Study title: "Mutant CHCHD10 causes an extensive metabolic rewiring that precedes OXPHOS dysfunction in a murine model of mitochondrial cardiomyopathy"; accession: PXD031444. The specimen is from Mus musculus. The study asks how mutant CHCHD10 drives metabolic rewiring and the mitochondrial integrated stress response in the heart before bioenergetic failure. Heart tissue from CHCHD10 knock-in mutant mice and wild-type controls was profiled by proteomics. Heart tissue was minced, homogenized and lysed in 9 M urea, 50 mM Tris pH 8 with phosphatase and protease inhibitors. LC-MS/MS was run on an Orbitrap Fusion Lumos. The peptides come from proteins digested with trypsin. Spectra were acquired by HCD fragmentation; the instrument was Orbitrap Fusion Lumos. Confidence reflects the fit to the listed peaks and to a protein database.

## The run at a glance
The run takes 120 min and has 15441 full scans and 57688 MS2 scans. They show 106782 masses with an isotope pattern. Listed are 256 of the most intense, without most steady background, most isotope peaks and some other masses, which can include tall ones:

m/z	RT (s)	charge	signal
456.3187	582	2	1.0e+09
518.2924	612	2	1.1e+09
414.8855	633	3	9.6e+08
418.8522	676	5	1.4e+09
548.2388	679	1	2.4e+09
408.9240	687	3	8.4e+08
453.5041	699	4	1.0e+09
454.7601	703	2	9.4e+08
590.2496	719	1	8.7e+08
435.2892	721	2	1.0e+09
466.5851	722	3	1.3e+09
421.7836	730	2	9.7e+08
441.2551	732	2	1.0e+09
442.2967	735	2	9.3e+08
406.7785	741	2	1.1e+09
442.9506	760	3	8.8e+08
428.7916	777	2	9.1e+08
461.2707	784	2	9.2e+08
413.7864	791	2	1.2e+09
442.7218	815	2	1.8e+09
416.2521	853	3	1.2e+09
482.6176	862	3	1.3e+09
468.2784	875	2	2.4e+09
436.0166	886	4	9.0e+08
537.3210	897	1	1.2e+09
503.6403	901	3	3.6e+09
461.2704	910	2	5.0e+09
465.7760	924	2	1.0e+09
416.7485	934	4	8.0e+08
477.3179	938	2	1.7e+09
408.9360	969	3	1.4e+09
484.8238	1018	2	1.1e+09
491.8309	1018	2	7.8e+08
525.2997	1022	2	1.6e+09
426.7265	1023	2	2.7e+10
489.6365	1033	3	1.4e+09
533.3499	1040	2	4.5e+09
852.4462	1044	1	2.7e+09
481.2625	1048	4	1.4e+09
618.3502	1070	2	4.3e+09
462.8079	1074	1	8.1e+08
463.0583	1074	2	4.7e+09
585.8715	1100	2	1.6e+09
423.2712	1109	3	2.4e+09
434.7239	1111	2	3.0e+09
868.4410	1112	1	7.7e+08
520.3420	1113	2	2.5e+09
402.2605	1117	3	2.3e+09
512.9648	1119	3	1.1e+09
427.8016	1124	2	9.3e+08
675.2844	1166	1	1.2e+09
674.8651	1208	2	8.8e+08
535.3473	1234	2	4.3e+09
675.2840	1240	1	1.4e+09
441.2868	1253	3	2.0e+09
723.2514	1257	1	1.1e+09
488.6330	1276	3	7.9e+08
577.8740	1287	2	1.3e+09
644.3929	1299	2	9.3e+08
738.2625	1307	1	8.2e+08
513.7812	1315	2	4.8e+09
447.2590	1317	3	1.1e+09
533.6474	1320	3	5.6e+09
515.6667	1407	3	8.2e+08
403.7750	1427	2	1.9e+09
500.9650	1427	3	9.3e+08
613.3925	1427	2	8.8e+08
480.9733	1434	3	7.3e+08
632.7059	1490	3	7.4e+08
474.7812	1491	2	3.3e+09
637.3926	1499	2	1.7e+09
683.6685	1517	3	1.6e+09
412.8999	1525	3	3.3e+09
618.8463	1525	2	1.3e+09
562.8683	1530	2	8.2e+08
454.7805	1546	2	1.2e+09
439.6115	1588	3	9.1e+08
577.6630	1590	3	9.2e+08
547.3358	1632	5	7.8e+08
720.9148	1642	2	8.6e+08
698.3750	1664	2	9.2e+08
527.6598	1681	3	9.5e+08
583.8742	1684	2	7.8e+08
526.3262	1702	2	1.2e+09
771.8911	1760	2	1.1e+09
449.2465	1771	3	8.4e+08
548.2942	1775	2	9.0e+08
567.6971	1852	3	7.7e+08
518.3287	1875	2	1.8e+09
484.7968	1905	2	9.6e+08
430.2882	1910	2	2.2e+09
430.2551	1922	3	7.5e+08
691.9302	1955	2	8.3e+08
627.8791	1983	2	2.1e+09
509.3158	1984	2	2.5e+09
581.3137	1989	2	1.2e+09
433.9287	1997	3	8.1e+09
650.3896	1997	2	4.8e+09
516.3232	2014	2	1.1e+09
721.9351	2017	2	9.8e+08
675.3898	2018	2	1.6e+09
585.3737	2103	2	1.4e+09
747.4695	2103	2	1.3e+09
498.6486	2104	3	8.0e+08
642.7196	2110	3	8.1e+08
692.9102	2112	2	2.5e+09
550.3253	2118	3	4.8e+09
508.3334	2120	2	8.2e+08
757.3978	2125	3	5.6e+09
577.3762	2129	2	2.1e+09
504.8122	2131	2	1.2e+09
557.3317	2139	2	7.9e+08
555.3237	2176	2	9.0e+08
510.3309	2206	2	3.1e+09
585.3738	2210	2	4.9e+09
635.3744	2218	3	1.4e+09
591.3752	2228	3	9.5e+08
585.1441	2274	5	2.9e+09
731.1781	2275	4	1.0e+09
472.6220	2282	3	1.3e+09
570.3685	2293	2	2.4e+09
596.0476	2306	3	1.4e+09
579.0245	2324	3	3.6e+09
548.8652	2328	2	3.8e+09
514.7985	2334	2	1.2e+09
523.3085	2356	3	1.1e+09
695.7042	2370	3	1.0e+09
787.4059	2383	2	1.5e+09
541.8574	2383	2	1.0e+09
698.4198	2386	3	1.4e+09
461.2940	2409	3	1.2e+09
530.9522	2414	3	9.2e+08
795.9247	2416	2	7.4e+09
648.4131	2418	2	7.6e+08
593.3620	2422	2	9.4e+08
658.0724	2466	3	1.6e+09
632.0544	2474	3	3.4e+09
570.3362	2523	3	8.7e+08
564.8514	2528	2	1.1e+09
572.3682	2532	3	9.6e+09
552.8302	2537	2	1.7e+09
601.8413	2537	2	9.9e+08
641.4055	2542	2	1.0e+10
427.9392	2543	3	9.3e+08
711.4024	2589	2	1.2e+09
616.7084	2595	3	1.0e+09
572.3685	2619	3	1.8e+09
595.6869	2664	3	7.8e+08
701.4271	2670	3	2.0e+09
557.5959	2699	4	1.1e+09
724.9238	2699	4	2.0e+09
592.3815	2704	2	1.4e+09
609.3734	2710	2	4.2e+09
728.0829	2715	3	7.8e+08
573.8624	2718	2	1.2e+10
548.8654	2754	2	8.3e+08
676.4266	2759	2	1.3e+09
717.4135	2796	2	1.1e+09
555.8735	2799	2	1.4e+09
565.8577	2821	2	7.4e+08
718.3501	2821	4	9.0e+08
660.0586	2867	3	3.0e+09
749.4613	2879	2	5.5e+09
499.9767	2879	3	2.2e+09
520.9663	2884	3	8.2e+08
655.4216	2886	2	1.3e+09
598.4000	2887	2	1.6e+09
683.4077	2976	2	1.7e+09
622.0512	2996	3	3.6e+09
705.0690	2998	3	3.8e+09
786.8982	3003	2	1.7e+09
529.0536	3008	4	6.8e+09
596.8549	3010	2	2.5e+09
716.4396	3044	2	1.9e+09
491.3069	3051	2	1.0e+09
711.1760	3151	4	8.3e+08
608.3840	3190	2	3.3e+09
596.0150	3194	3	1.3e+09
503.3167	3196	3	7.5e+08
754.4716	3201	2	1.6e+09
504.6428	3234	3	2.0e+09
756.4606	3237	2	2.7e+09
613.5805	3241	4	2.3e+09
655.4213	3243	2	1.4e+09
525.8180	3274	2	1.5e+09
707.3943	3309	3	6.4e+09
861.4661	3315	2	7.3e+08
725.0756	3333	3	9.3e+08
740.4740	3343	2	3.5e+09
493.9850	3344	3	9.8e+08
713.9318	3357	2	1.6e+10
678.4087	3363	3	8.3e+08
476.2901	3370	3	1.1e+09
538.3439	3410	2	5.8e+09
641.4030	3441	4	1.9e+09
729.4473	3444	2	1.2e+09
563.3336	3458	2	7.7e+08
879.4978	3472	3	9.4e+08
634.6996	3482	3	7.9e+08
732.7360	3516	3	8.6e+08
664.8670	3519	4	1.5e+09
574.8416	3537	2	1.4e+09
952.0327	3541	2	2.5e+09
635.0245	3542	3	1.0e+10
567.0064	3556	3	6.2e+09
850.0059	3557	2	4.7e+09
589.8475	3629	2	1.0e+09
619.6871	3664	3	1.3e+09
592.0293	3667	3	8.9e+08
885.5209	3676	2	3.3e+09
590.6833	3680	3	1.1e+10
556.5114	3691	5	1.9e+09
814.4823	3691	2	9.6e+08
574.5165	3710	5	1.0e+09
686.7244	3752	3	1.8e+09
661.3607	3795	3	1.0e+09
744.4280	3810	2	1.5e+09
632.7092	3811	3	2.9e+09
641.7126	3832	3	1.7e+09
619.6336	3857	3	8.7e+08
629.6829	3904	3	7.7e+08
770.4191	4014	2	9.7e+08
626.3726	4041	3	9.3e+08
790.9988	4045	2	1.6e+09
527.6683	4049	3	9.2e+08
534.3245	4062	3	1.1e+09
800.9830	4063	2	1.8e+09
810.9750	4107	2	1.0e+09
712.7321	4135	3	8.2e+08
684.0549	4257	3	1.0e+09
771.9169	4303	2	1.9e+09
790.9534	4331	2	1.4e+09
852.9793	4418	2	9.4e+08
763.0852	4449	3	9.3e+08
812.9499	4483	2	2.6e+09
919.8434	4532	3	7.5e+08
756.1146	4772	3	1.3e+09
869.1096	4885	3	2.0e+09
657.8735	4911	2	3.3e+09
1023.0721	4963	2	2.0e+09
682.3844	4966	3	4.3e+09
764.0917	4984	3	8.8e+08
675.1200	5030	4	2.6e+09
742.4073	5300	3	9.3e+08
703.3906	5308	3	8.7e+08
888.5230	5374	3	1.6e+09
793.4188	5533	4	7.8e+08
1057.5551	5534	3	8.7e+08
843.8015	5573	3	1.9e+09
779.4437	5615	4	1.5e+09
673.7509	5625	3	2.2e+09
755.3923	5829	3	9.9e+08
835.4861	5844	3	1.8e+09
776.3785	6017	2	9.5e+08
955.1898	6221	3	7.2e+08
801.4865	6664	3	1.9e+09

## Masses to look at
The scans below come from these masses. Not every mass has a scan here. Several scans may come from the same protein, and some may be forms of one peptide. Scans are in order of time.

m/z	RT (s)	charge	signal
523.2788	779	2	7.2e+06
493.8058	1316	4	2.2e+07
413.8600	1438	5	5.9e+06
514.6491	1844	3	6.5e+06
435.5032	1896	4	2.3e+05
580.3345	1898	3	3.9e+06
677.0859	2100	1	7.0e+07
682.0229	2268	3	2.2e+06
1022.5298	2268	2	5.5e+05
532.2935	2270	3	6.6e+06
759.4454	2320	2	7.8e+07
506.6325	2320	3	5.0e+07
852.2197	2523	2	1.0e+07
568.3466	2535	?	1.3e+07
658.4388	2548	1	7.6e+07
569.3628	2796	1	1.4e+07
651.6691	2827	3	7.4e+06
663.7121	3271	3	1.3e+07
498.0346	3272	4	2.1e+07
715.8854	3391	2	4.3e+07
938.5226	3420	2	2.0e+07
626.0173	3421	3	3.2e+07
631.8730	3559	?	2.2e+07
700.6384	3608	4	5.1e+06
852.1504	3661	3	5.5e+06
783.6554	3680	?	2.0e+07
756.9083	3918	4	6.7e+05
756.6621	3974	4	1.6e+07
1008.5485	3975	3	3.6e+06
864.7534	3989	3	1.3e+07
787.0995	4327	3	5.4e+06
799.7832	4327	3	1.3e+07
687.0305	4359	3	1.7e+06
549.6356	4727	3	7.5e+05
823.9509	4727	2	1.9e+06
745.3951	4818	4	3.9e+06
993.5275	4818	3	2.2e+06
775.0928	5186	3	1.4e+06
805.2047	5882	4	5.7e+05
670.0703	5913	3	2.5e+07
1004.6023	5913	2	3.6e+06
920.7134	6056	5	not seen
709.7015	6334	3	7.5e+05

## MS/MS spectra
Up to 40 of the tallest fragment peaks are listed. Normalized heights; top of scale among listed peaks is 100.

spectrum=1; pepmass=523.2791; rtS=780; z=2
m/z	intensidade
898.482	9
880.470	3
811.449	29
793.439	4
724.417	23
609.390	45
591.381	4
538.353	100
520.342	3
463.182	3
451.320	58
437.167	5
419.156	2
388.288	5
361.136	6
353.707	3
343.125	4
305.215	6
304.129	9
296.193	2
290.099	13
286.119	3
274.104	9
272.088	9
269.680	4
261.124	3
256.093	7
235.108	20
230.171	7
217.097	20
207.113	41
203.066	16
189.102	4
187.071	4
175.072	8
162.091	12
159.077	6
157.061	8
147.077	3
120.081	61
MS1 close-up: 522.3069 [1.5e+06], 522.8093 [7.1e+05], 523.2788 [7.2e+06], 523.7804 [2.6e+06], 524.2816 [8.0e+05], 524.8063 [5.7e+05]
Identified fragments: y1 = 451.320, y2 = 538.353, y3 = 609.390, y4 = 724.417, y5 = 811.449, y6 = 898.482, b2 = 235.108, b4 = 437.167, y2-H2O = 520.342, y3-H2O = 591.381, y4-H2O 2+ = 353.707, y5-H2O = 793.439, y6-H2O = 880.470, b2-H2O = 217.097, b3-H2O = 304.129, b4-H2O = 419.156, a2 = 207.113, internal SS-CO = 147.077, internal SS-H2O = 157.061, internal AS = 159.077, internal SS = 175.072, internal DA = 187.071, internal SD = 203.066, internal SDA-H2O = 256.093, internal SSD-H2O = 272.088, internal SDA = 274.104, internal SSD = 290.099, internal SSDA = 361.136, F immonium = 120.081, tag ion = 305.215
Sequence: FSSDASK(tmtpro)
Assignment confidence: high

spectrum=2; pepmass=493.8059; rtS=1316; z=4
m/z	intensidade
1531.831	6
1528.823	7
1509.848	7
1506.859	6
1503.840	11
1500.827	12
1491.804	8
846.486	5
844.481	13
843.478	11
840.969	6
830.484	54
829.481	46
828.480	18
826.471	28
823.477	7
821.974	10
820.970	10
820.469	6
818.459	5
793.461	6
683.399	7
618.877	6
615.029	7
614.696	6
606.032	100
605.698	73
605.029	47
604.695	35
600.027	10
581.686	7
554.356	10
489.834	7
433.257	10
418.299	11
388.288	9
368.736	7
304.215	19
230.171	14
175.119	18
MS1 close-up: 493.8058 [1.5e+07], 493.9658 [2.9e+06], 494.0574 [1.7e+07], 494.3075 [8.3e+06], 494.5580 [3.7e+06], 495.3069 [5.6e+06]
Identified fragments: y1 = 175.119, y2 2+ = 304.215, y3 2+ = 368.736, y4 2+ = 433.257, b1 = 418.299, b3 2+ = 489.834, b4 2+ = 554.356, b5 2+ = 618.877, b6 2+ = 683.399
Sequence: (tmtpro)-LQK(tmtpro)EEEK(tmtpro)R
Assignment confidence: high

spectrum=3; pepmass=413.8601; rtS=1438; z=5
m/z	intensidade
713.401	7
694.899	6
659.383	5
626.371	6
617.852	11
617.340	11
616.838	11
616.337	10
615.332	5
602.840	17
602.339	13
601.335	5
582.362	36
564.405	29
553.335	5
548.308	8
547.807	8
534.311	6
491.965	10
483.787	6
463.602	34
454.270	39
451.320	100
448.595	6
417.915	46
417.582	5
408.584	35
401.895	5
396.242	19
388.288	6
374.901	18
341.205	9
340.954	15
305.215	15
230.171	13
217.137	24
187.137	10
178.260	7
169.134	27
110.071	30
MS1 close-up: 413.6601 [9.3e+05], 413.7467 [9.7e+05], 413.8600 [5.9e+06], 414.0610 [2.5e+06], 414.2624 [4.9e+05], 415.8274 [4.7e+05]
Identified fragments: y1 = 451.320, y2 = 564.405, b4 3+ = 374.901, b5 2+ = 626.371, b5 3+ = 417.915, b6 2+ = 694.899, b6 3+ = 463.602, b4-NH3 2+ = 553.335, b5-NH3 2+ = 617.852, H immonium = 110.071, tag ion = 305.215
Sequence: (tmtpro)-NK(tmtpro)RDEHLLK(tmtpro)
Assignment confidence: medium

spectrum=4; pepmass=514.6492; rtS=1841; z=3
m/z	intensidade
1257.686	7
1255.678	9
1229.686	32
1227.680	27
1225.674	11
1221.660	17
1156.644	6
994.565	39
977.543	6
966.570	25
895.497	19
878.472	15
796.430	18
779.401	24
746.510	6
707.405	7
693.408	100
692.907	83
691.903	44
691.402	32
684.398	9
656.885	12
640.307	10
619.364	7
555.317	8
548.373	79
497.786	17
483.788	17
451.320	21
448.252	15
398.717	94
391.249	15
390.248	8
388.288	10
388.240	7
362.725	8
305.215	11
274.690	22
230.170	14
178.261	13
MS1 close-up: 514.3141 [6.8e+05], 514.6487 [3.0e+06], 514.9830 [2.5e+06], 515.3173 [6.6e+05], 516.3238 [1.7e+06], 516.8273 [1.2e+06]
Identified fragments: y1 = 451.320, y2 = 548.373, y2 2+ = 274.690, y4 = 746.510, b4 = 796.430, b4 2+ = 398.717, b5 = 895.497, b5 2+ = 448.252, b6 = 994.565, b6 2+ = 497.786, b4-NH3 = 779.401, b5-NH3 = 878.472, b6-NH3 = 977.543, a6 = 966.570, tag ion = 305.215
Sequence: (tmtpro)-YRGDVVPK(tmtpro)
Assignment confidence: fairly high

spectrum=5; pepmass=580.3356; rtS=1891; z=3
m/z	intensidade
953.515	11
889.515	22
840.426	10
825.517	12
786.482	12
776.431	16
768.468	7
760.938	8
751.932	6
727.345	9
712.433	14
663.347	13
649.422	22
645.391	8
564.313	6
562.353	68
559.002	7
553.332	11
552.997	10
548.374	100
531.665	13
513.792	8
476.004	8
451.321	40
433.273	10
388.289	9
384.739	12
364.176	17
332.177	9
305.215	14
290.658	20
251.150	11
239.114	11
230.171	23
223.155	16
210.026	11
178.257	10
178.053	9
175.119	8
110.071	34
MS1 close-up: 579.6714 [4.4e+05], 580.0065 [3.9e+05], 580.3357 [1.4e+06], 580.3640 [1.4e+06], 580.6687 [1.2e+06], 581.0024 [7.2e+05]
Identified fragments: y1 = 451.321, y2 = 548.374, y3 = 649.422, y4 = 786.482, b1 = 433.273, b3 = 727.345, b4 = 840.426, b5 = 953.515, y4-H2O = 768.468, y4-H2O 2+ = 384.739, b3-CH4SO = 663.347, b4-CH4SO = 776.431, b5-CH4SO = 889.515, precursor-CH4SO 3+ = 559.002, internal IH-CO = 223.155, internal HT = 239.114, internal IH = 251.150, H immonium = 110.071, tag ion = 305.215
Sequence: (tmtpro)-QM(ox)M(ox)LIHTPK(tmtpro)
Assignment confidence: high

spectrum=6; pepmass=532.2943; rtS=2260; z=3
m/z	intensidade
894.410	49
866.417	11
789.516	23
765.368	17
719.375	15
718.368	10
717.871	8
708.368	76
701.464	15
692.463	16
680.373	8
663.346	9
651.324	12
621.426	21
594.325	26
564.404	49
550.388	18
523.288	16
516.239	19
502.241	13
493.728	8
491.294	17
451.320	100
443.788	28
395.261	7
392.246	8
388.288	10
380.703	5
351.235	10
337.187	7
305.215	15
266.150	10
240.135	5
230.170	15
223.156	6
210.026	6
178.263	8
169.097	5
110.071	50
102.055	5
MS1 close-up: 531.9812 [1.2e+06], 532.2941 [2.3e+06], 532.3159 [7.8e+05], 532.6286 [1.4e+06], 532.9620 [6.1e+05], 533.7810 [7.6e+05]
Identified fragments: y1 = 451.320, y2 = 564.404, y3 = 701.464, y3 2+ = 351.235, b1 = 491.294, b2 = 651.324, b3 = 765.368, b4 = 894.410, b5 2+ = 516.239, a4 = 866.417, E immonium = 102.055, H immonium = 110.071, tag ion = 305.215
Sequence: (tmtpro)-WC(cam)NEHLK(tmtpro)
Assignment confidence: high
Looks chimeric with: (tmtpro)-SMANPPAAVK(tmtpro), 3+, precursor 531.98. Ions: b2 = 523.288, y2 = 550.388, b3 = 594.325, y3 = 621.426, y4 = 692.463, b4 = 708.368, y5 = 789.516

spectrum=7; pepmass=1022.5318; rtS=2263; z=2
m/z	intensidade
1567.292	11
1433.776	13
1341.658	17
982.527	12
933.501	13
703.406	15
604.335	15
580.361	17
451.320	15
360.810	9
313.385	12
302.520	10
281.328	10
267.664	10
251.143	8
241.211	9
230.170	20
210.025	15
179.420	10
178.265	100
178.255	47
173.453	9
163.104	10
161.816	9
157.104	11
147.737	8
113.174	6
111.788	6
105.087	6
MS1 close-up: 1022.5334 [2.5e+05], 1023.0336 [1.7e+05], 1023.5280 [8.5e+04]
Identified fragments: y1 = 451.320, y2 = 580.361, y5 = 982.527, y8 = 1341.658, b3 = 604.335, b4 = 703.406, b6 = 933.501
Sequence: (tmtpro)-GQNVTEEEC(cam)LEK(tmtpro)
Assignment confidence: high

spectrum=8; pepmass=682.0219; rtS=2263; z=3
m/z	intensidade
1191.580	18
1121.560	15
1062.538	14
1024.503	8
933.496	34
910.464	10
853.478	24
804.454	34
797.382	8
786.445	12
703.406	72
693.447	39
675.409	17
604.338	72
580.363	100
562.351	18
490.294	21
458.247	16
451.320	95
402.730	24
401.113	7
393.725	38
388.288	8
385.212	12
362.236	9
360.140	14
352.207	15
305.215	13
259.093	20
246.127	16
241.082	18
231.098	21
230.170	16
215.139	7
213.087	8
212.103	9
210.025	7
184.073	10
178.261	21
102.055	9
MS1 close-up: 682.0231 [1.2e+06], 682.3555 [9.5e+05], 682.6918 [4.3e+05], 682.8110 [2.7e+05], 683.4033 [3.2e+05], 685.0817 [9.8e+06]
The same neutral mass as scan 7, in a different charge state and at about the same time. Shared peaks include scan 7's b3, b4, b6, y1 and y2.
Identified fragments: y1 = 451.320, y2 = 580.363, y3 = 693.447, y4 = 853.478, b1 = 362.236, b2 = 490.294, b3 = 604.338, b4 = 703.406, b5 = 804.454, b6 = 933.496, b7 = 1062.538, b8 = 1191.580, y2-H2O = 562.351, b5-H2O = 786.445, a4 = 675.409, internal TE-H2O = 213.087, internal TE = 231.098, internal EE-H2O = 241.082, internal EE = 259.093, internal TEE = 360.140, E immonium = 102.055, tag ion = 305.215
Sequence: (tmtpro)-GQNVTEEEC(cam)LEK(tmtpro)
Assignment confidence: high

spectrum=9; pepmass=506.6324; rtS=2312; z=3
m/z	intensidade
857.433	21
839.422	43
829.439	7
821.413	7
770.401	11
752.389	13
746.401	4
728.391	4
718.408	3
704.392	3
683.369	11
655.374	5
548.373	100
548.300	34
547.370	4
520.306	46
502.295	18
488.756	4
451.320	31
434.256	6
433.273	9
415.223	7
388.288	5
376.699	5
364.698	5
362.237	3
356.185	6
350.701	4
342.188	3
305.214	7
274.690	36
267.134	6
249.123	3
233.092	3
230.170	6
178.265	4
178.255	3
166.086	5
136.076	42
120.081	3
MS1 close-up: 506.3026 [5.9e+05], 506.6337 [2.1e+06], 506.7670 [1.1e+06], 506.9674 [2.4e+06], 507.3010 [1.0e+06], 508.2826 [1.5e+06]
Identified fragments: y1 = 451.320, y2 = 548.373, y2 2+ = 274.690, b1 = 362.237, b2 = 433.273, b3 = 520.306, b4 = 683.369, b5 = 770.401, b6 = 857.433, b3-H2O = 502.295, b5-H2O = 752.389, b6-H2O = 839.422, a4 = 655.374, a6 = 829.439, Y immonium = 136.076, tag ion = 305.214
Sequence: (tmtpro)-GASYSSIPK(tmtpro)
Assignment confidence: high

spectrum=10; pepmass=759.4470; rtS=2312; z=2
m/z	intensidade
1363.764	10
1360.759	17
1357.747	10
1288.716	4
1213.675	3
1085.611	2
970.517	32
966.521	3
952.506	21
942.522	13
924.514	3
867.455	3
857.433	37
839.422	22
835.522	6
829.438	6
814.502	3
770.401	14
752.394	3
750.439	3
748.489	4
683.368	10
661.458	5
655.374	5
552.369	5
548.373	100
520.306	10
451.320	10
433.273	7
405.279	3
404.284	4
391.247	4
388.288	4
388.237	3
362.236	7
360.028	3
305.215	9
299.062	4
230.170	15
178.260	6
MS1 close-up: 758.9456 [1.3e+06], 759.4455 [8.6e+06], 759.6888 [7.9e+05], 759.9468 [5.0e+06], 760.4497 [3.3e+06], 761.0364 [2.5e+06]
Same neutral mass as scan 9, at another charge and at about the same time. The peaks in common include that scan's b1, b2, b3, b4, b5, b6, y1 and y2.
Identified fragments: y1 = 451.320, y2 = 548.373, y3 = 661.458, y4 = 748.489, y5 = 835.522, y7 = 1085.611, b1 = 362.236, b2 = 433.273, b3 = 520.306, b4 = 683.368, b5 = 770.401, b6 = 857.433, b7 = 970.517, b5-H2O = 752.394, b6-H2O = 839.422, b7-H2O = 952.506, a2 = 405.279, a4 = 655.374, a6 = 829.438, a7 = 942.522, precursor-H2O 2+ = 750.439, tag ion = 305.215
Sequence: (tmtpro)-GASYSSIPK(tmtpro)
Assignment confidence: high

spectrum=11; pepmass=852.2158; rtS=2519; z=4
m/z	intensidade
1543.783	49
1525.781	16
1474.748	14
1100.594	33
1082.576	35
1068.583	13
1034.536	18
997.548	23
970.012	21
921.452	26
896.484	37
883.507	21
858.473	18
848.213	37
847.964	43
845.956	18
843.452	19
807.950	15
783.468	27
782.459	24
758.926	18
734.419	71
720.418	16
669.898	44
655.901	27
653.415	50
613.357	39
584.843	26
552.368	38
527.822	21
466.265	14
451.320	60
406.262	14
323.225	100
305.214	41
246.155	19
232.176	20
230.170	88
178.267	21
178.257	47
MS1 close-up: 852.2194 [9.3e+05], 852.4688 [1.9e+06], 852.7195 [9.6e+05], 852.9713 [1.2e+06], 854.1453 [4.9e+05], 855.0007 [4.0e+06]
Identified fragments: no ion series assigned
Sequence: no reliable match

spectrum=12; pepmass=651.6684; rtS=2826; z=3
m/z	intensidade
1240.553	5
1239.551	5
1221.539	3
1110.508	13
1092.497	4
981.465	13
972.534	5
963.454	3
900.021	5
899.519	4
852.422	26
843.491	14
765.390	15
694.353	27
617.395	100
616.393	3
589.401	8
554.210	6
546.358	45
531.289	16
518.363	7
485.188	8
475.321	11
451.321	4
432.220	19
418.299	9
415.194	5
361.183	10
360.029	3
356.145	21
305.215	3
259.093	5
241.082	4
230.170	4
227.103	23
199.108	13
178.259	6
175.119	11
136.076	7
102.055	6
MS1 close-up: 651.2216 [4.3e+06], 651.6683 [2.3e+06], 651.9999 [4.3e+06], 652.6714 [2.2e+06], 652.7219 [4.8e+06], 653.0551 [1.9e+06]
Identified fragments: y1 = 175.119, y3 = 361.183, y4 = 432.220, y5 = 531.289, y6 = 694.353, y7 = 765.390, y8 = 852.422, y9 = 981.465, y10 = 1110.508, y11 = 1239.551, b1 = 418.299, b2 = 475.321, b3 = 546.358, b4 = 617.395, b6 = 843.491, b7 = 972.534, y4-NH3 = 415.194, y9-H2O = 963.454, y10-H2O = 1092.497, y11-H2O = 1221.539, a3 = 518.363, a4 = 589.401, internal PE-CO = 199.108, internal PE = 227.103, internal EE-H2O = 241.082, internal EE = 259.093, internal PEE = 356.145, internal PEEE = 485.188, E immonium = 102.055, Y immonium = 136.076, tag ion = 305.215, y11 13C = 1240.553
Sequence: (tmtpro)-LGAAPEEESAYVAGER
Assignment confidence: high

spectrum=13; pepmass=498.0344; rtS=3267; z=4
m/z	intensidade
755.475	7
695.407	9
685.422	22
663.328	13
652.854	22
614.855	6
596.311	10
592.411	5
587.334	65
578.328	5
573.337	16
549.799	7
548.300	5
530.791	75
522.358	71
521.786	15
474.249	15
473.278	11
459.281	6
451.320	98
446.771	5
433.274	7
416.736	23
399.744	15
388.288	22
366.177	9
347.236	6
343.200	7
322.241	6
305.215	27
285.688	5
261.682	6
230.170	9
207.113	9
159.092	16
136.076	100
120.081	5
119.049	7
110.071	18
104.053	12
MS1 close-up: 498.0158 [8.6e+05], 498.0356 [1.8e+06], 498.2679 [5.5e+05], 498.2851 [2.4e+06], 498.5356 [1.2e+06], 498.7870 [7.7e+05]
Identified fragments: y1 = 451.320, y2 = 522.358, y2 2+ = 261.682, y3 = 685.422, b3 = 366.177, b4 2+ = 399.744, b5 2+ = 473.278, b6 2+ = 530.791, b7 2+ = 587.334, b8 2+ = 652.854, b6-H2O 2+ = 521.786, b7-H2O 2+ = 578.328, internal K(tmtpro)FD = 695.407, M immonium = 104.053, H immonium = 110.071, F immonium = 120.081, Y immonium = 136.076, tag ion = 305.215
Sequence: LDHK(tmtpro)FDLMYAK(tmtpro)
Assignment confidence: high

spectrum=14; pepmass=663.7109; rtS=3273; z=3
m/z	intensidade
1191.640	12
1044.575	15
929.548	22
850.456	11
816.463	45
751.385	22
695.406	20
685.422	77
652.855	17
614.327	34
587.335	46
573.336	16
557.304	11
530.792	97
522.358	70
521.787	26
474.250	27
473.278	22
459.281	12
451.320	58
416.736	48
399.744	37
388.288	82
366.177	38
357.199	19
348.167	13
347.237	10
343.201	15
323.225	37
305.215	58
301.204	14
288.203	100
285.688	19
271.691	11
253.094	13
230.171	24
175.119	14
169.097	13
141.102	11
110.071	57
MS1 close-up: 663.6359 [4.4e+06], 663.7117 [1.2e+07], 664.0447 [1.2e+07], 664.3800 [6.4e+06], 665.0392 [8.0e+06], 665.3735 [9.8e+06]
The same neutral mass as scan 13, in a different charge state and at about the same time. The peaks in common include scan 13's b4 2+, b5 2+, b6 2+, b7 2+, b8 2+, y1, y2 and y3.
Identified fragments: y1 = 451.320, y2 = 522.358, y3 = 685.422, y4 = 816.463, y5 = 929.548, y6 = 1044.575, y7 = 1191.640, b3 = 366.177, b4 2+ = 399.744, b5 2+ = 473.278, b6 2+ = 530.792, b7 2+ = 587.335, b8 2+ = 652.855, b3-H2O = 348.167, b6-H2O 2+ = 521.787, internal DH = 253.094, internal K(tmtpro)FD = 695.406, H immonium = 110.071, tag ion = 305.215
Sequence: LDHK(tmtpro)FDLMYAK(tmtpro)
Assignment confidence: high

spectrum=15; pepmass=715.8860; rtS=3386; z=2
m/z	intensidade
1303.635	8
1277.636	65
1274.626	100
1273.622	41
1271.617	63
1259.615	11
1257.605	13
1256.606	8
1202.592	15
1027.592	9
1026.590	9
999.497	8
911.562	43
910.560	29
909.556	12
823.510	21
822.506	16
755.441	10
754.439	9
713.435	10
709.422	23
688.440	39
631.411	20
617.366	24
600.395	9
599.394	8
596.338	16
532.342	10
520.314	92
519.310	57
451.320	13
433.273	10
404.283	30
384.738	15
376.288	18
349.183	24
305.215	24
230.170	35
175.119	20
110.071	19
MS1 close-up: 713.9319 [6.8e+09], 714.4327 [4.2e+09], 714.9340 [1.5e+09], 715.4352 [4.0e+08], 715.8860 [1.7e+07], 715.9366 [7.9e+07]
Identified fragments: y1 = 175.119, y3 = 349.183, b2 = 433.273, b3 = 596.338, b4 = 709.422, b5 = 822.506, tag ion = 305.215
Sequence: (tmtpro)-GAYLLMESSR
Assignment confidence: fairly high

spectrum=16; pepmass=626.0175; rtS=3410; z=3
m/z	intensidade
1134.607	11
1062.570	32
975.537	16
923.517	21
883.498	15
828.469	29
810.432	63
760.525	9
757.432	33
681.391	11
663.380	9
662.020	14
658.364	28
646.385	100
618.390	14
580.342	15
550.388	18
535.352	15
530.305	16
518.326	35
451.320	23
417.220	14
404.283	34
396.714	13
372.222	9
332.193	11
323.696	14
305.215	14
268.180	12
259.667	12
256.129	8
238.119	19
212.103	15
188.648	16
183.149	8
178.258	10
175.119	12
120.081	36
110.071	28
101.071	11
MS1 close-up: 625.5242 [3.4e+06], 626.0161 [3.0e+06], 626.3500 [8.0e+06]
Identified fragments: y1 = 175.119, y4 = 417.220, y5 = 530.305, y6 = 658.364, y7 = 757.432, y8 = 828.469, y9 = 975.537, y10 = 1062.570, b1 = 404.283, b2 = 518.326, b3 = 646.385, b6-H2O = 883.498, a3 = 618.390, internal PAS-H2O = 238.119, internal PAS = 256.129, Q immonium = 101.071, F immonium = 120.081, tag ion = 305.215
Sequence: (tmtpro)-VNQPASFAVQLNGAR
Assignment confidence: high

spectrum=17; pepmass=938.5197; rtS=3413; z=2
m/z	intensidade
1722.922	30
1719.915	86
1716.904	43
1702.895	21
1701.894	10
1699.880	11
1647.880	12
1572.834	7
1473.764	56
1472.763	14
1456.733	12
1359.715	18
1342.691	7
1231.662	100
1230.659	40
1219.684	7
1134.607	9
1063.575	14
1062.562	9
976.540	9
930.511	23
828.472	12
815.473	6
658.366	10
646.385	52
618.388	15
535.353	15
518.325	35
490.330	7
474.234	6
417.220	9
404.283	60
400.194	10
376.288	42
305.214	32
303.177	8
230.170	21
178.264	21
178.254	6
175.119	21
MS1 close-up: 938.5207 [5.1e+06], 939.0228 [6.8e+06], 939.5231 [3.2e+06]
Same neutral mass as scan 16, in a different charge state and at about the same time. Recurring here: that scan's b1, b2, b3, y1, y4, y6, y8 and y10.
Identified fragments: y1 = 175.119, y3 = 303.177, y4 = 417.220, y6 = 658.366, y8 = 828.472, y10 = 1062.562, y12 = 1230.659, y14 = 1472.763, b1 = 404.283, b2 = 518.325, b3 = 646.385, y4-NH3 = 400.194, a1 = 376.288, a2 = 490.330, a3 = 618.388, internal PASFA = 474.234, tag ion = 305.214
Sequence: (tmtpro)-VNQPASFAVQLNGAR
Assignment confidence: high

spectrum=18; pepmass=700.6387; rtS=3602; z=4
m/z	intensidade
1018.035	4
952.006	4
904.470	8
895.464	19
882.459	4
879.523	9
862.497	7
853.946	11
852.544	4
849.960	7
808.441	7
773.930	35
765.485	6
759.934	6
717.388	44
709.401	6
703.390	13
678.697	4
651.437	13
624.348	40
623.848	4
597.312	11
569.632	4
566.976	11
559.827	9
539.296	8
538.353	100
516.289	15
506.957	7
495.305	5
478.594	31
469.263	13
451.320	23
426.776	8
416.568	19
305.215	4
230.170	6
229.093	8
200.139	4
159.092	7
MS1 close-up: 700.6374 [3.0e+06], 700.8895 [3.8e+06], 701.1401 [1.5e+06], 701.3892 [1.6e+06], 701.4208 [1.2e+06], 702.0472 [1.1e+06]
Identified fragments: y1 = 451.320, y2 = 538.353, y3 = 651.437, y4 = 765.485, y5 = 879.523, b2 = 852.544, b2 2+ = 426.776, b3 2+ = 495.305, b4 2+ = 559.827, b5 2+ = 624.348, b5 3+ = 416.568, b6 2+ = 717.388, b6 3+ = 478.594, b7 2+ = 773.930, b7 3+ = 516.289, b8 2+ = 853.946, b8 3+ = 569.632, b9 2+ = 904.470, b11 2+ = 1018.035, y5-NH3 = 862.497, b9-H2O 2+ = 895.464, b10-H2O 2+ = 952.006, internal NN = 229.093, W immonium = 159.092, tag ion = 305.215
Sequence: (tmtpro)-K(tmtpro)DHEEWIC(cam)TINNISK(tmtpro)
Assignment confidence: high

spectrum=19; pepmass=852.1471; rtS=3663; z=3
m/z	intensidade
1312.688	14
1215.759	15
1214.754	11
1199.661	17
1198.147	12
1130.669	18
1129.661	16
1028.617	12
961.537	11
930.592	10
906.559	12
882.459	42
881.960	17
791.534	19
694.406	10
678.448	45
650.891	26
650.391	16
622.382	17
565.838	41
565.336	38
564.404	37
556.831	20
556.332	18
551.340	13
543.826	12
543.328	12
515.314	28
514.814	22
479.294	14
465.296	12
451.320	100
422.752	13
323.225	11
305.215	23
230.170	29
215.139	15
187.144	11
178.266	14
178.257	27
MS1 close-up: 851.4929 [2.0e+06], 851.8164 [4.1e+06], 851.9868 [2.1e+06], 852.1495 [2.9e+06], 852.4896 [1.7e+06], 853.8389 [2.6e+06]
Identified fragments: y1 = 451.320, y2 = 564.404, y3 = 678.448, y4 = 791.534, y5 = 906.559, b5 2+ = 422.752, b6 2+ = 479.294, b7 = 1028.617, b7 2+ = 514.814, b8 = 1129.661, b8 2+ = 565.336, b10 2+ = 650.391, b14 2+ = 881.960, b8-H2O 2+ = 556.332, internal TI-CO = 187.144, internal TI = 215.139, tag ion = 305.215, b7 2+ 13C = 515.314, b8-H2O 2+ 13C = 556.831, b8 2+ 13C = 565.838, b10 2+ 13C = 650.891, b14 2+ 13C = 882.459, b8 13C = 1130.669
Sequence: (tmtpro)-RQAPSIATIGSTC(cam)DLNLK(tmtpro) with an M+1 precursor
Assignment confidence: high

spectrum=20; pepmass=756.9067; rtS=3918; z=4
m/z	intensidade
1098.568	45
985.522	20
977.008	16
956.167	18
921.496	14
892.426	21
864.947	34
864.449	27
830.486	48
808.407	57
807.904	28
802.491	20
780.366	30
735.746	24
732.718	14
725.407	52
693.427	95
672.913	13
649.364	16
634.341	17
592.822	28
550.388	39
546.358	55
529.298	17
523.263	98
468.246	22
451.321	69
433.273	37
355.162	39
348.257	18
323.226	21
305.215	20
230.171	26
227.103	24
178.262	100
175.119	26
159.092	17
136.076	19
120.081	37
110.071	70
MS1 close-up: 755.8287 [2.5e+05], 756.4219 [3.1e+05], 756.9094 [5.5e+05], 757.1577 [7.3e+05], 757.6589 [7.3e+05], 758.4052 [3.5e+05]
Identified fragments: y1 = 175.119, y4 = 523.263, y7 = 780.366, y12 2+ = 807.904, y13 2+ = 864.449, b1 = 433.273, b2 = 546.358, b3 = 693.427, b4 = 830.486, b7 2+ = 592.822, b8 2+ = 649.364, a4 = 802.491, internal PE = 227.103, internal PEQ = 355.162, internal PEQL = 468.246, H immonium = 110.071, F immonium = 120.081, Y immonium = 136.076, tag ion = 305.215, y13 2+ 13C = 864.947
Sequence: (tmtpro)-QLFHPEQLITGK(tmtpro)EDAAN(deam)NYAR
Assignment confidence: fairly high

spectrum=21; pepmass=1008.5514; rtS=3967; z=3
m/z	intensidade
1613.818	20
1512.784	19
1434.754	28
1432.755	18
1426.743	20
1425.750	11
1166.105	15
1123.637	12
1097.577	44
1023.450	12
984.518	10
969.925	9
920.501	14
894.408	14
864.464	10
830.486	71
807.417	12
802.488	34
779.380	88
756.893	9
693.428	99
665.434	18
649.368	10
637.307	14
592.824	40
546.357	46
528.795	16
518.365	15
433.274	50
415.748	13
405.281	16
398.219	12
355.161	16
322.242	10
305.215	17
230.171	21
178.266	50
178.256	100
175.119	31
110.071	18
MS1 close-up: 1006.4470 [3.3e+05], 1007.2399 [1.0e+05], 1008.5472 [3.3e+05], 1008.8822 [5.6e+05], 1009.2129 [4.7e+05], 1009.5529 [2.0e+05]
Against scan 20, this peptide measures about 0.97 Da lighter. Shared peaks include that scan's b1, b2, b3, b4, b7 2+, b8 2+ and y1. Moved by the same mass, divided by the ion's charge: that scan's y12 2+ to 807.417.
Identified fragments: y1 = 175.119, y5 = 637.307, y7 = 779.380, y8 = 894.408, y9 = 1023.450, y11 = 1512.784, y11 2+ = 756.893, y12 = 1613.818, y12 2+ = 807.417, y14 2+ = 920.501, y17 2+ = 1097.577, y18 2+ = 1166.105, y20 3+ = 864.464, b1 = 433.274, b2 = 546.357, b3 = 693.428, b4 = 830.486, b4 2+ = 415.748, b6 2+ = 528.795, b7 2+ = 592.824, b8 2+ = 649.368, a1 = 405.281, a2 = 518.365, a3 = 665.434, a4 = 802.488, internal PEQ = 355.161, internal LFH = 398.219, H immonium = 110.071, tag ion = 305.215
Sequence: (tmtpro)-QLFHPEQLITGK(tmtpro)EDAANNYAR
Assignment confidence: high

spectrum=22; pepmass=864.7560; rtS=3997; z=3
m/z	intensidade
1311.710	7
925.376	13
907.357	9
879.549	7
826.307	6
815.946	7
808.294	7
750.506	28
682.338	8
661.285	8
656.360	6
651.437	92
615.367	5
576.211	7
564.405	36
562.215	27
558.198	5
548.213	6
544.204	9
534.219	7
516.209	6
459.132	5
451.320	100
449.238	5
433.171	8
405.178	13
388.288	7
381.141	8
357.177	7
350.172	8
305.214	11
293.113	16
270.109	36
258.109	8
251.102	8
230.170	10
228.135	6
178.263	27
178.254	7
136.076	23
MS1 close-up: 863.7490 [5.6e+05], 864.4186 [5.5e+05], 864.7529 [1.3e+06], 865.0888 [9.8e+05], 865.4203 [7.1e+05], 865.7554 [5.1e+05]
Identified fragments: y1 = 451.320, y2 = 564.405, y3 = 651.437, y4 = 750.506, y5 = 879.549, y9 = 1311.710, y9 2+ = 656.360, b6 = 576.211, b8 = 826.307, b9 = 925.376, b5-H2O = 459.132, b6-H2O = 558.198, b8-H2O = 808.294, b9-H2O = 907.357, a6 = 548.213, internal VQ = 228.135, internal SY = 251.102, internal QE = 258.109, internal PGD = 270.109, internal YE = 293.113, internal VSY = 350.172, internal VQE = 357.177, internal PGDY = 433.171, internal VSYV = 449.238, internal PGDYE = 562.215, internal PGDYEV = 661.285, Y immonium = 136.076, tag ion = 305.214
Sequence: DGSC(cam)GVSYVVQEPGDYEVSIK(tmtpro)
Assignment confidence: fairly high

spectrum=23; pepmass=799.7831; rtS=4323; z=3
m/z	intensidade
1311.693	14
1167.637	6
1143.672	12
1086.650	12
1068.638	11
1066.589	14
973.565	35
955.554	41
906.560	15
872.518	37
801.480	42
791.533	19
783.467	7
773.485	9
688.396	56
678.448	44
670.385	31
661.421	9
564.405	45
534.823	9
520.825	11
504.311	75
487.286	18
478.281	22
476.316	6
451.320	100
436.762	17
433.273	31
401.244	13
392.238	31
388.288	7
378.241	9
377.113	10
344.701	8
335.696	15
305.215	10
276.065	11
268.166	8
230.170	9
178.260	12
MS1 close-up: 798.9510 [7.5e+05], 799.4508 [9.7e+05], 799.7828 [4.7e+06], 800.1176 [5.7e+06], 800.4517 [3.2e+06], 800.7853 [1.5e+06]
Identified fragments: y1 = 451.320, y2 = 564.405, y3 = 678.448, y4 = 791.533, y5 = 906.560, y6 = 1066.589, y7 = 1167.637, y9 = 1311.693, b1 = 433.273, b2 = 504.311, b4 = 688.396, b5 = 801.480, b6 = 872.518, b7 = 973.565, b8 = 1086.650, b9 = 1143.672, y3-NH3 = 661.421, b2-NH3 = 487.286, b4-H2O = 670.385, b5-H2O = 783.467, b7-H2O = 955.554, b8-H2O = 1068.638, a2 = 476.316, a5 = 773.485, internal C(cam)D = 276.065, internal TC(cam)D = 377.113, tag ion = 305.215
Sequence: (tmtpro)-QAPSIATIGSTC(cam)DLNLK(tmtpro)
Assignment confidence: high

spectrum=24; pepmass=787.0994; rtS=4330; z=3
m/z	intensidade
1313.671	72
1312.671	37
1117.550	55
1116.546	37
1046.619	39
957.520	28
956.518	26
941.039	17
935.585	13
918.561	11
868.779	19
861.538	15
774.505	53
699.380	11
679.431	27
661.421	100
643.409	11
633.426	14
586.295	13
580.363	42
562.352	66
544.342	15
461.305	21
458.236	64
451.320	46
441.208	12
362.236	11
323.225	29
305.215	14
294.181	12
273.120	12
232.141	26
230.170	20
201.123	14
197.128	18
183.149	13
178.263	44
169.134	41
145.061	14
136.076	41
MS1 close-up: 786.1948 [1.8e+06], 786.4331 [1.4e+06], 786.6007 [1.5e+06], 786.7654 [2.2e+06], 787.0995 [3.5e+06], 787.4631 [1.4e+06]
Identified fragments: y2 = 232.141, y4 = 458.236, y5 = 586.295, y6 = 699.380, y9 = 956.518, y10 = 1116.546, y12 = 1312.671, b1 = 362.236, b2 = 461.305, b3 = 562.352, b4 = 661.421, b5 = 774.505, b6 = 861.538, b7 = 918.561, b8 = 1046.619, y4-NH3 = 441.208, b3-H2O = 544.342, b4-H2O = 643.409, a4 = 633.426, internal SG = 145.061, internal PV-CO = 169.134, internal PV = 197.128, internal VT = 201.123, internal SGQ = 273.120, tag ion = 305.215, y9 13C = 957.520, y10 13C = 1117.550, y12 13C = 1313.671
Sequence: (tmtpro)-GVTVLSGQPVC(cam)GLSLQPEGR with an M+1 precursor
Assignment confidence: high

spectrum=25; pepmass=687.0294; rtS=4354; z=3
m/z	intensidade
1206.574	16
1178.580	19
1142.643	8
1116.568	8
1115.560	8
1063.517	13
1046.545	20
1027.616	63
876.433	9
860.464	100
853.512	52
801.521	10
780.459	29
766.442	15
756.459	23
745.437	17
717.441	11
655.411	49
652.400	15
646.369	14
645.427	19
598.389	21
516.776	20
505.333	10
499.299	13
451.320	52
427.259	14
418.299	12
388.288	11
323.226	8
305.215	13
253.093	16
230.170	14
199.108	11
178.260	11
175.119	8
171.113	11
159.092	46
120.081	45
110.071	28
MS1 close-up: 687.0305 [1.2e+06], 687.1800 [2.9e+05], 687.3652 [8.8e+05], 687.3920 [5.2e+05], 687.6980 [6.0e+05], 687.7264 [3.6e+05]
Identified fragments: y1 = 451.320, y2 = 598.389, y3 = 655.411, y4 = 756.459, y5 = 853.512, y5 2+ = 427.259, b4 = 499.299, b5 = 646.369, b6 = 745.437, b7 = 860.464, b8 = 1046.545, b9 = 1206.574, a6 = 717.441, a9 = 1178.580, internal PT-CO = 171.113, internal PT = 199.108, F immonium = 120.081, W immonium = 159.092, tag ion = 305.215
Sequence: RTIQFVDWC(cam)PTGFK(tmtpro)
Assignment confidence: high

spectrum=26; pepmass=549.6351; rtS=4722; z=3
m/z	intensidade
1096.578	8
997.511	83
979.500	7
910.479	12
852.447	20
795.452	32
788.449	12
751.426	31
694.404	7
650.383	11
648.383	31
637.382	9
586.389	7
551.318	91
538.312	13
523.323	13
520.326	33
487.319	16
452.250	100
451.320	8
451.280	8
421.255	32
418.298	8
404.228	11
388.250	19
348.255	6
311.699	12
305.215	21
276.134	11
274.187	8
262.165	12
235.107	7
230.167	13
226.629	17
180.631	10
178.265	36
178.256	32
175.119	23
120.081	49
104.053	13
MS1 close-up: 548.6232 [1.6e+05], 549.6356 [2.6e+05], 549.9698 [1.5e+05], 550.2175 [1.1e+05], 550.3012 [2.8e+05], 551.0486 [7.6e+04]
Identified fragments: y1 = 175.119, y2 = 274.187, y3 = 421.255, y4 = 520.326, y5 = 648.383, y6 = 795.452, y7 = 910.479, y8 = 997.511, y9 = 1096.578, b1 = 452.250, b2 = 551.318, b3 = 650.383, b5 = 852.447, y3-NH3 = 404.228, y8-H2O = 979.500, b2-CH4SO = 487.319, b3-CH4SO = 586.389, b5-CH4SO = 788.449, a2 = 523.323, internal FQ = 276.134, M immonium = 104.053, F immonium = 120.081, tag ion = 305.215
Sequence: (tmtpro)-M(ox)VVSDFQVFVR
Assignment confidence: high

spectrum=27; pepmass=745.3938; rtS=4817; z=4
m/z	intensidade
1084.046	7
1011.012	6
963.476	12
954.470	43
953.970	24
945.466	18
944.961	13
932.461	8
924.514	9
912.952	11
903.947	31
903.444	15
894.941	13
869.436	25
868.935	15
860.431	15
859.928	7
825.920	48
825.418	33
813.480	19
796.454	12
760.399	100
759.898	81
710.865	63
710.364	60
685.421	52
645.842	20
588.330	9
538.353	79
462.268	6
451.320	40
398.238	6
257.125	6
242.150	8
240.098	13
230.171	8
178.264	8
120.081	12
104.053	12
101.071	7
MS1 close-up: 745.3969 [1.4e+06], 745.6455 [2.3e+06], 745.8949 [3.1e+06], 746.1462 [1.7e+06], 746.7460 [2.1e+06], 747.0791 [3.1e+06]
Identified fragments: y1 = 451.320, y2 = 538.353, y3 = 685.421, y4 = 813.480, b8 2+ = 588.330, b9 2+ = 645.842, b10 2+ = 710.364, b11 2+ = 759.898, b12 2+ = 825.418, b13 2+ = 868.935, y4-NH3 = 796.454, y4-H2O 2+ = 398.238, y5-NH3 = 924.514, y5-H2O 2+ = 462.268, b13-H2O 2+ = 859.928, b14-H2O 2+ = 903.444, b15-H2O 2+ = 953.970, b16-NH3 2+ = 1011.012, internal LQ = 242.150, internal QQ = 257.125, Q immonium = 101.071, M immonium = 104.053, F immonium = 120.081, b10 2+ 13C = 710.865, b11 2+ 13C = 760.399, b12 2+ 13C = 825.920, b13 2+ 13C = 869.436, b14-H2O 2+ 13C = 903.947, b15-H2O 2+ 13C = 954.470
Sequence: (tmtpro)-QRFPLGGDDEVMSSTLQQFSK(tmtpro)
Assignment confidence: high

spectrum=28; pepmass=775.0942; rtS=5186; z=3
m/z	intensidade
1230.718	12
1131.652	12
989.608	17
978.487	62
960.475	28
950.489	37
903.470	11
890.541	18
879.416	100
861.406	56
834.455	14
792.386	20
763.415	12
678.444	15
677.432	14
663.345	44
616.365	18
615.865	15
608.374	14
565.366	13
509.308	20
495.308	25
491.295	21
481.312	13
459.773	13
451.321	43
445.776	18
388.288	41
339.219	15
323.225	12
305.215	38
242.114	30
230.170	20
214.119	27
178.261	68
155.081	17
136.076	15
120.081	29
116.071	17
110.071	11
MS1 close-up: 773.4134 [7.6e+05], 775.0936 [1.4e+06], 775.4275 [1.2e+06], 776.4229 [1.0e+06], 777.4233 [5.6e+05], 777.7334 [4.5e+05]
Identified fragments: y1 = 116.071, b1 = 491.295, b3 = 663.345, b4 = 792.386, b5 = 879.416, b6 = 978.487, y9-H2O = 1230.718, y9-H2O 2+ = 615.865, b5-H2O = 861.406, b6-H2O = 960.475, a6 = 950.489, internal PG = 155.081, internal VN = 214.119, internal PGS = 242.114, internal PFK(tmtpro) = 677.432, internal PFK(tmtpro)VN = 890.541, internal PFK(tmtpro)VNV = 989.608, F immonium = 120.081, tag ion = 305.215, y9-H2O 2+ 13C = 616.365
Sequence: (tmtpro)-WGDESVPGSPFK(tmtpro)VNVP
Assignment confidence: fairly high

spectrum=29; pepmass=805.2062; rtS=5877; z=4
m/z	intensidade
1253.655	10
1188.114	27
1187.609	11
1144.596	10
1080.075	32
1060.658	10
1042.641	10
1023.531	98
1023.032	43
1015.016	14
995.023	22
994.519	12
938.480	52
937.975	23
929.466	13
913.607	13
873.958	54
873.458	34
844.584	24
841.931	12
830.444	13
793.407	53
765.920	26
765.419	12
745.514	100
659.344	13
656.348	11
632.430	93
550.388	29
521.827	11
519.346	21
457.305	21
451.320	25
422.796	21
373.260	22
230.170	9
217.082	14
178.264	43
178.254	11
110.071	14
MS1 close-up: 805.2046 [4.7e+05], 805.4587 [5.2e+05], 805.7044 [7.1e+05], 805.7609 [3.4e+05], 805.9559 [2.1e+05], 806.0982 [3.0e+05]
Identified fragments: y6 = 656.348, y7 = 793.407, y12 2+ = 659.344, y14 2+ = 765.419, y16 2+ = 873.458, y17 2+ = 937.975, y18 2+ = 994.519, y19 2+ = 1023.032, y22 2+ = 1187.609, b2 = 519.346, b3 = 632.430, b4 = 745.514, b5 = 844.584, b7 = 1060.658, y17-NH3 2+ = 929.466, b6-H2O = 913.607, b7-H2O = 1042.641, internal SE = 217.082, H immonium = 110.071, y16 2+ 13C = 873.958, y18 2+ 13C = 995.023, y19 2+ 13C = 1023.531, y22 2+ 13C = 1188.114
Sequence: (tmtpro)-TLLLVSELGLESEVLPVRGDHPAAQNR
Assignment confidence: high

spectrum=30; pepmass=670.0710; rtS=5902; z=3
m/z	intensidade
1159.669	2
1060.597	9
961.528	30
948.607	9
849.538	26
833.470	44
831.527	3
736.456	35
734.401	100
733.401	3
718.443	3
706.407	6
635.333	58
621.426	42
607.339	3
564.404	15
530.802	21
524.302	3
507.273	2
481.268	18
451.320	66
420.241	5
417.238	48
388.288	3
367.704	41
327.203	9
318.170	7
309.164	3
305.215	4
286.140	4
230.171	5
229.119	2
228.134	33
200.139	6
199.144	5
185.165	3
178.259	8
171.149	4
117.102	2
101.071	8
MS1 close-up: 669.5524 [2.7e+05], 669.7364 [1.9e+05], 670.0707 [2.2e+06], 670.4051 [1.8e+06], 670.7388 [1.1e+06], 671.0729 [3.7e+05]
Identified fragments: y1 = 451.320, y2 = 564.404, y3 = 621.426, y4 = 736.456, y5 = 849.538, y6 = 948.607, b1 = 420.241, b2 = 507.273, b3 = 635.333, b4 = 734.401, b5 = 833.470, b6 = 961.528, b7 = 1060.597, b8 = 1159.669, y4-H2O = 718.443, y5-H2O = 831.527, a3 = 607.339, a4 = 706.407, internal VV-CO = 171.149, internal VV = 199.144, internal QV-CO = 200.139, internal QV = 228.134, internal LD = 229.119, internal LDG = 286.140, internal QVV = 327.203, Q immonium = 101.071, tag ion = 305.215
Sequence: (tmtpro)-DSQVVQVVLDGLK(tmtpro)
Assignment confidence: high

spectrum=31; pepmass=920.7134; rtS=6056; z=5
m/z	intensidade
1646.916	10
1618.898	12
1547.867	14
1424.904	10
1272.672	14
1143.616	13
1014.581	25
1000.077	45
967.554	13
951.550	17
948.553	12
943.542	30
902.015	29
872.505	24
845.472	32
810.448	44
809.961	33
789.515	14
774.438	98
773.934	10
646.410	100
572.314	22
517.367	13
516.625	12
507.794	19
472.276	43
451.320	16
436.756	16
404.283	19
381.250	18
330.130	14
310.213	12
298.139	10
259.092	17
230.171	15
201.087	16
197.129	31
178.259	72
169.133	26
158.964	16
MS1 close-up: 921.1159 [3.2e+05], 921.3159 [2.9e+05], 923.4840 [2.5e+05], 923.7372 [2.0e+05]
Identified fragments: y1 = 451.320, y4 = 789.515, y10 = 1547.867, y10 2+ = 774.438, y10 3+ = 516.625, y11 = 1618.898, y11 2+ = 809.961, y12 2+ = 845.472, y13 2+ = 902.015, y14 2+ = 951.550, y15 2+ = 1000.077, y20 3+ = 948.553, y21 3+ = 967.554, b1 = 404.283, b2 = 517.367, b3 = 646.410, b5 = 872.505, b6 = 943.542, b7 = 1014.581, b8 = 1143.616, b9 = 1272.672, internal PV-CO = 169.133, internal PV = 197.129, internal EA = 201.087, internal EE = 259.092, internal PEA = 298.139, internal LPV = 310.213, internal AEE = 330.130, internal PVIA = 381.250
Sequence: (tmtpro)-VLEPEAAEEALENGPK(tmtpro)DSLPVIAAPSMWTRPQIK(tmtpro)
Assignment confidence: high

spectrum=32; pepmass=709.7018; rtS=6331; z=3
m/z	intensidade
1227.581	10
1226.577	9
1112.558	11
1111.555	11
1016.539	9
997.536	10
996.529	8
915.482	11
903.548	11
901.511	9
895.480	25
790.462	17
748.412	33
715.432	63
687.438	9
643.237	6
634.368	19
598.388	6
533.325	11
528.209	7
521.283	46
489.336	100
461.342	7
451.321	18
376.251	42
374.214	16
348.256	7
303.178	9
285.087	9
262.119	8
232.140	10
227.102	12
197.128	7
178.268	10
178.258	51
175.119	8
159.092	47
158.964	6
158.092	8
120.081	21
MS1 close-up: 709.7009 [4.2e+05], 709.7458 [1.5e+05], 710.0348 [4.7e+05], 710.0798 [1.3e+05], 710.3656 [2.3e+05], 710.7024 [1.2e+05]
Identified fragments: y1 = 175.119, y2 = 232.140, y3 = 303.178, y4 = 374.214, y5 = 521.283, y6 = 634.368, y7 = 748.412, y8 = 895.480, y9 = 996.529, y10 = 1111.555, y11 = 1226.577, b1 = 376.251, b2 = 489.336, b4 = 715.432, b5 = 901.511, b6 = 1016.539, y1-NH3 = 158.092, a1 = 348.256, a2 = 461.342, a4 = 687.438, internal PE = 227.102, internal FN = 262.119, internal PEWD = 528.209, internal PEWDD = 643.237, F immonium = 120.081, W immonium = 159.092, y9 13C = 997.536, y10 13C = 1112.558, y11 13C = 1227.581
Sequence: (tmtpro)-ALPEWDDTFNIFAAGR
Assignment confidence: high

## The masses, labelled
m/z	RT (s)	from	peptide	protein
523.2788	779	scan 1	FSSDASK(tmtpro)	Flnc
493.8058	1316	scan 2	(tmtpro)-LQK(tmtpro)EEEK(tmtpro)R	Acbd3
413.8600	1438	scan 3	(tmtpro)-NK(tmtpro)RDEHLLK(tmtpro) (uncertain)	Kpna3 (or a close relative), if the peptide is right
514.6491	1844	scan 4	(tmtpro)-YRGDVVPK(tmtpro)	Tuba1a (or a close relative)
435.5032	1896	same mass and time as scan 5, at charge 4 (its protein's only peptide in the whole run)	(tmtpro)-QM(ox)M(ox)LIHTPK(tmtpro)	Mtatp6 (rests on one peptide)
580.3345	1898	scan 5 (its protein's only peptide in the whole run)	(tmtpro)-QM(ox)M(ox)LIHTPK(tmtpro)	Mtatp6 (rests on one peptide)
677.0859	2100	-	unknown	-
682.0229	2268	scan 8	(tmtpro)-GQNVTEEEC(cam)LEK(tmtpro)	Gltp
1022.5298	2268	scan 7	(tmtpro)-GQNVTEEEC(cam)LEK(tmtpro)	Gltp
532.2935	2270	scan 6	(tmtpro)-WC(cam)NEHLK(tmtpro)	Flnc (or a close relative)
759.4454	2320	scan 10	(tmtpro)-GASYSSIPK(tmtpro)	Flnc
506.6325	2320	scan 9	(tmtpro)-GASYSSIPK(tmtpro)	Flnc
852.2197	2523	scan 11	unknown	-
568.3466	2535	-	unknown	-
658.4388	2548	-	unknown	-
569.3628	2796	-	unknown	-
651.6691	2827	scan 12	(tmtpro)-LGAAPEEESAYVAGER	Nsfl1c
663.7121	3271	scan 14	LDHK(tmtpro)FDLMYAK(tmtpro)	Tuba1a (or a close relative)
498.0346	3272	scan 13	LDHK(tmtpro)FDLMYAK(tmtpro)	Tuba1a (or a close relative)
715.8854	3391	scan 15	(tmtpro)-GAYLLMESSR	Mgll
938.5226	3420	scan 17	(tmtpro)-VNQPASFAVQLNGAR	Flnc
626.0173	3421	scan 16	(tmtpro)-VNQPASFAVQLNGAR	Flnc
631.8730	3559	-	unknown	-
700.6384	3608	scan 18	(tmtpro)-K(tmtpro)DHEEWIC(cam)TINNISK(tmtpro)	Appl1
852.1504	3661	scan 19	(tmtpro)-RQAPSIATIGSTC(cam)DLNLK(tmtpro) with an M+1 precursor	Flnc
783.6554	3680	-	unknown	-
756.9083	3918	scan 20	(tmtpro)-QLFHPEQLITGK(tmtpro)EDAAN(deam)NYAR	Tuba1a (or a close relative)
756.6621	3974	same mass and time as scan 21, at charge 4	(tmtpro)-QLFHPEQLITGK(tmtpro)EDAANNYAR	Tuba1a (or a close relative)
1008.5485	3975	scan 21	(tmtpro)-QLFHPEQLITGK(tmtpro)EDAANNYAR	Tuba1a (or a close relative)
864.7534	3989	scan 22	DGSC(cam)GVSYVVQEPGDYEVSIK(tmtpro)	Flnc
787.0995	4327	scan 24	(tmtpro)-GVTVLSGQPVC(cam)GLSLQPEGR with an M+1 precursor	Ppox
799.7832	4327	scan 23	(tmtpro)-QAPSIATIGSTC(cam)DLNLK(tmtpro)	Flnc
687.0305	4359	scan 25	RTIQFVDWC(cam)PTGFK(tmtpro)	Tuba1a (or a close relative)
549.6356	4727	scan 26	(tmtpro)-M(ox)VVSDFQVFVR	Mgll
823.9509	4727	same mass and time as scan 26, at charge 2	(tmtpro)-M(ox)VVSDFQVFVR	Mgll
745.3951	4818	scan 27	(tmtpro)-QRFPLGGDDEVMSSTLQQFSK(tmtpro)	Appl1
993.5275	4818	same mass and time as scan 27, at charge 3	(tmtpro)-QRFPLGGDDEVMSSTLQQFSK(tmtpro)	Appl1
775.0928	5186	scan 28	(tmtpro)-WGDESVPGSPFK(tmtpro)VNVP	Flnc
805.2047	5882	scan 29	(tmtpro)-TLLLVSELGLESEVLPVRGDHPAAQNR	Ppox
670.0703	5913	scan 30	(tmtpro)-DSQVVQVVLDGLK(tmtpro)	Kpna3
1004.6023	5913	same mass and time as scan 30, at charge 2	(tmtpro)-DSQVVQVVLDGLK(tmtpro)	Kpna3
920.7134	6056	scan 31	(tmtpro)-VLEPEAAEEALENGPK(tmtpro)DSLPVIAAPSMWTRPQIK(tmtpro)	Acbd3
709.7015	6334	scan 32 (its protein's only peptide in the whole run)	(tmtpro)-ALPEWDDTFNIFAAGR	Rab11fip5 (rests on one peptide)

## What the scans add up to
- Scans 1, 6, 9, 10, 16, 17, 19, 22, 23 and 28: 8 peptides of Filamin-C (Flnc, Q8VHX6). These scans cover residues 46-52, 2143-2160, 2367-2387, 2424-2438, 2623-2638 and 2711-2726 of its 2726 residues. 1 of the peptides could also come from a close relative.
- Scans 2 and 31: 2 peptides of Golgi resident protein GCP60 (Acbd3, Q8BMP6). These scans cover residues 204-211 and 345-378 of its 525 residues.
- Scans 4, 13, 14, 20, 21 and 25: 4 peptides of Tubulin alpha-1A chain (Tuba1a, P68369). These scans cover residues 85-105, 319-326, 339-352 and 391-401 of its 451 residues. Each could also come from a close relative.
- Scans 15 and 26: 2 peptides of Monoglyceride lipase (Mgll, O35678). These scans cover residues 88-98 and 246-255 of its 303 residues.
- Scans 18 and 27: 2 peptides of DCC-interacting protein 13-alpha (Appl1, Q8K3H0). These scans cover residues 71-91 and 361-375 of its 707 residues.
- Scans 24 and 29: 2 peptides of Protoporphyrinogen oxidase (Ppox, P51175). These scans cover residues 71-97 and 248-267 of its 477 residues.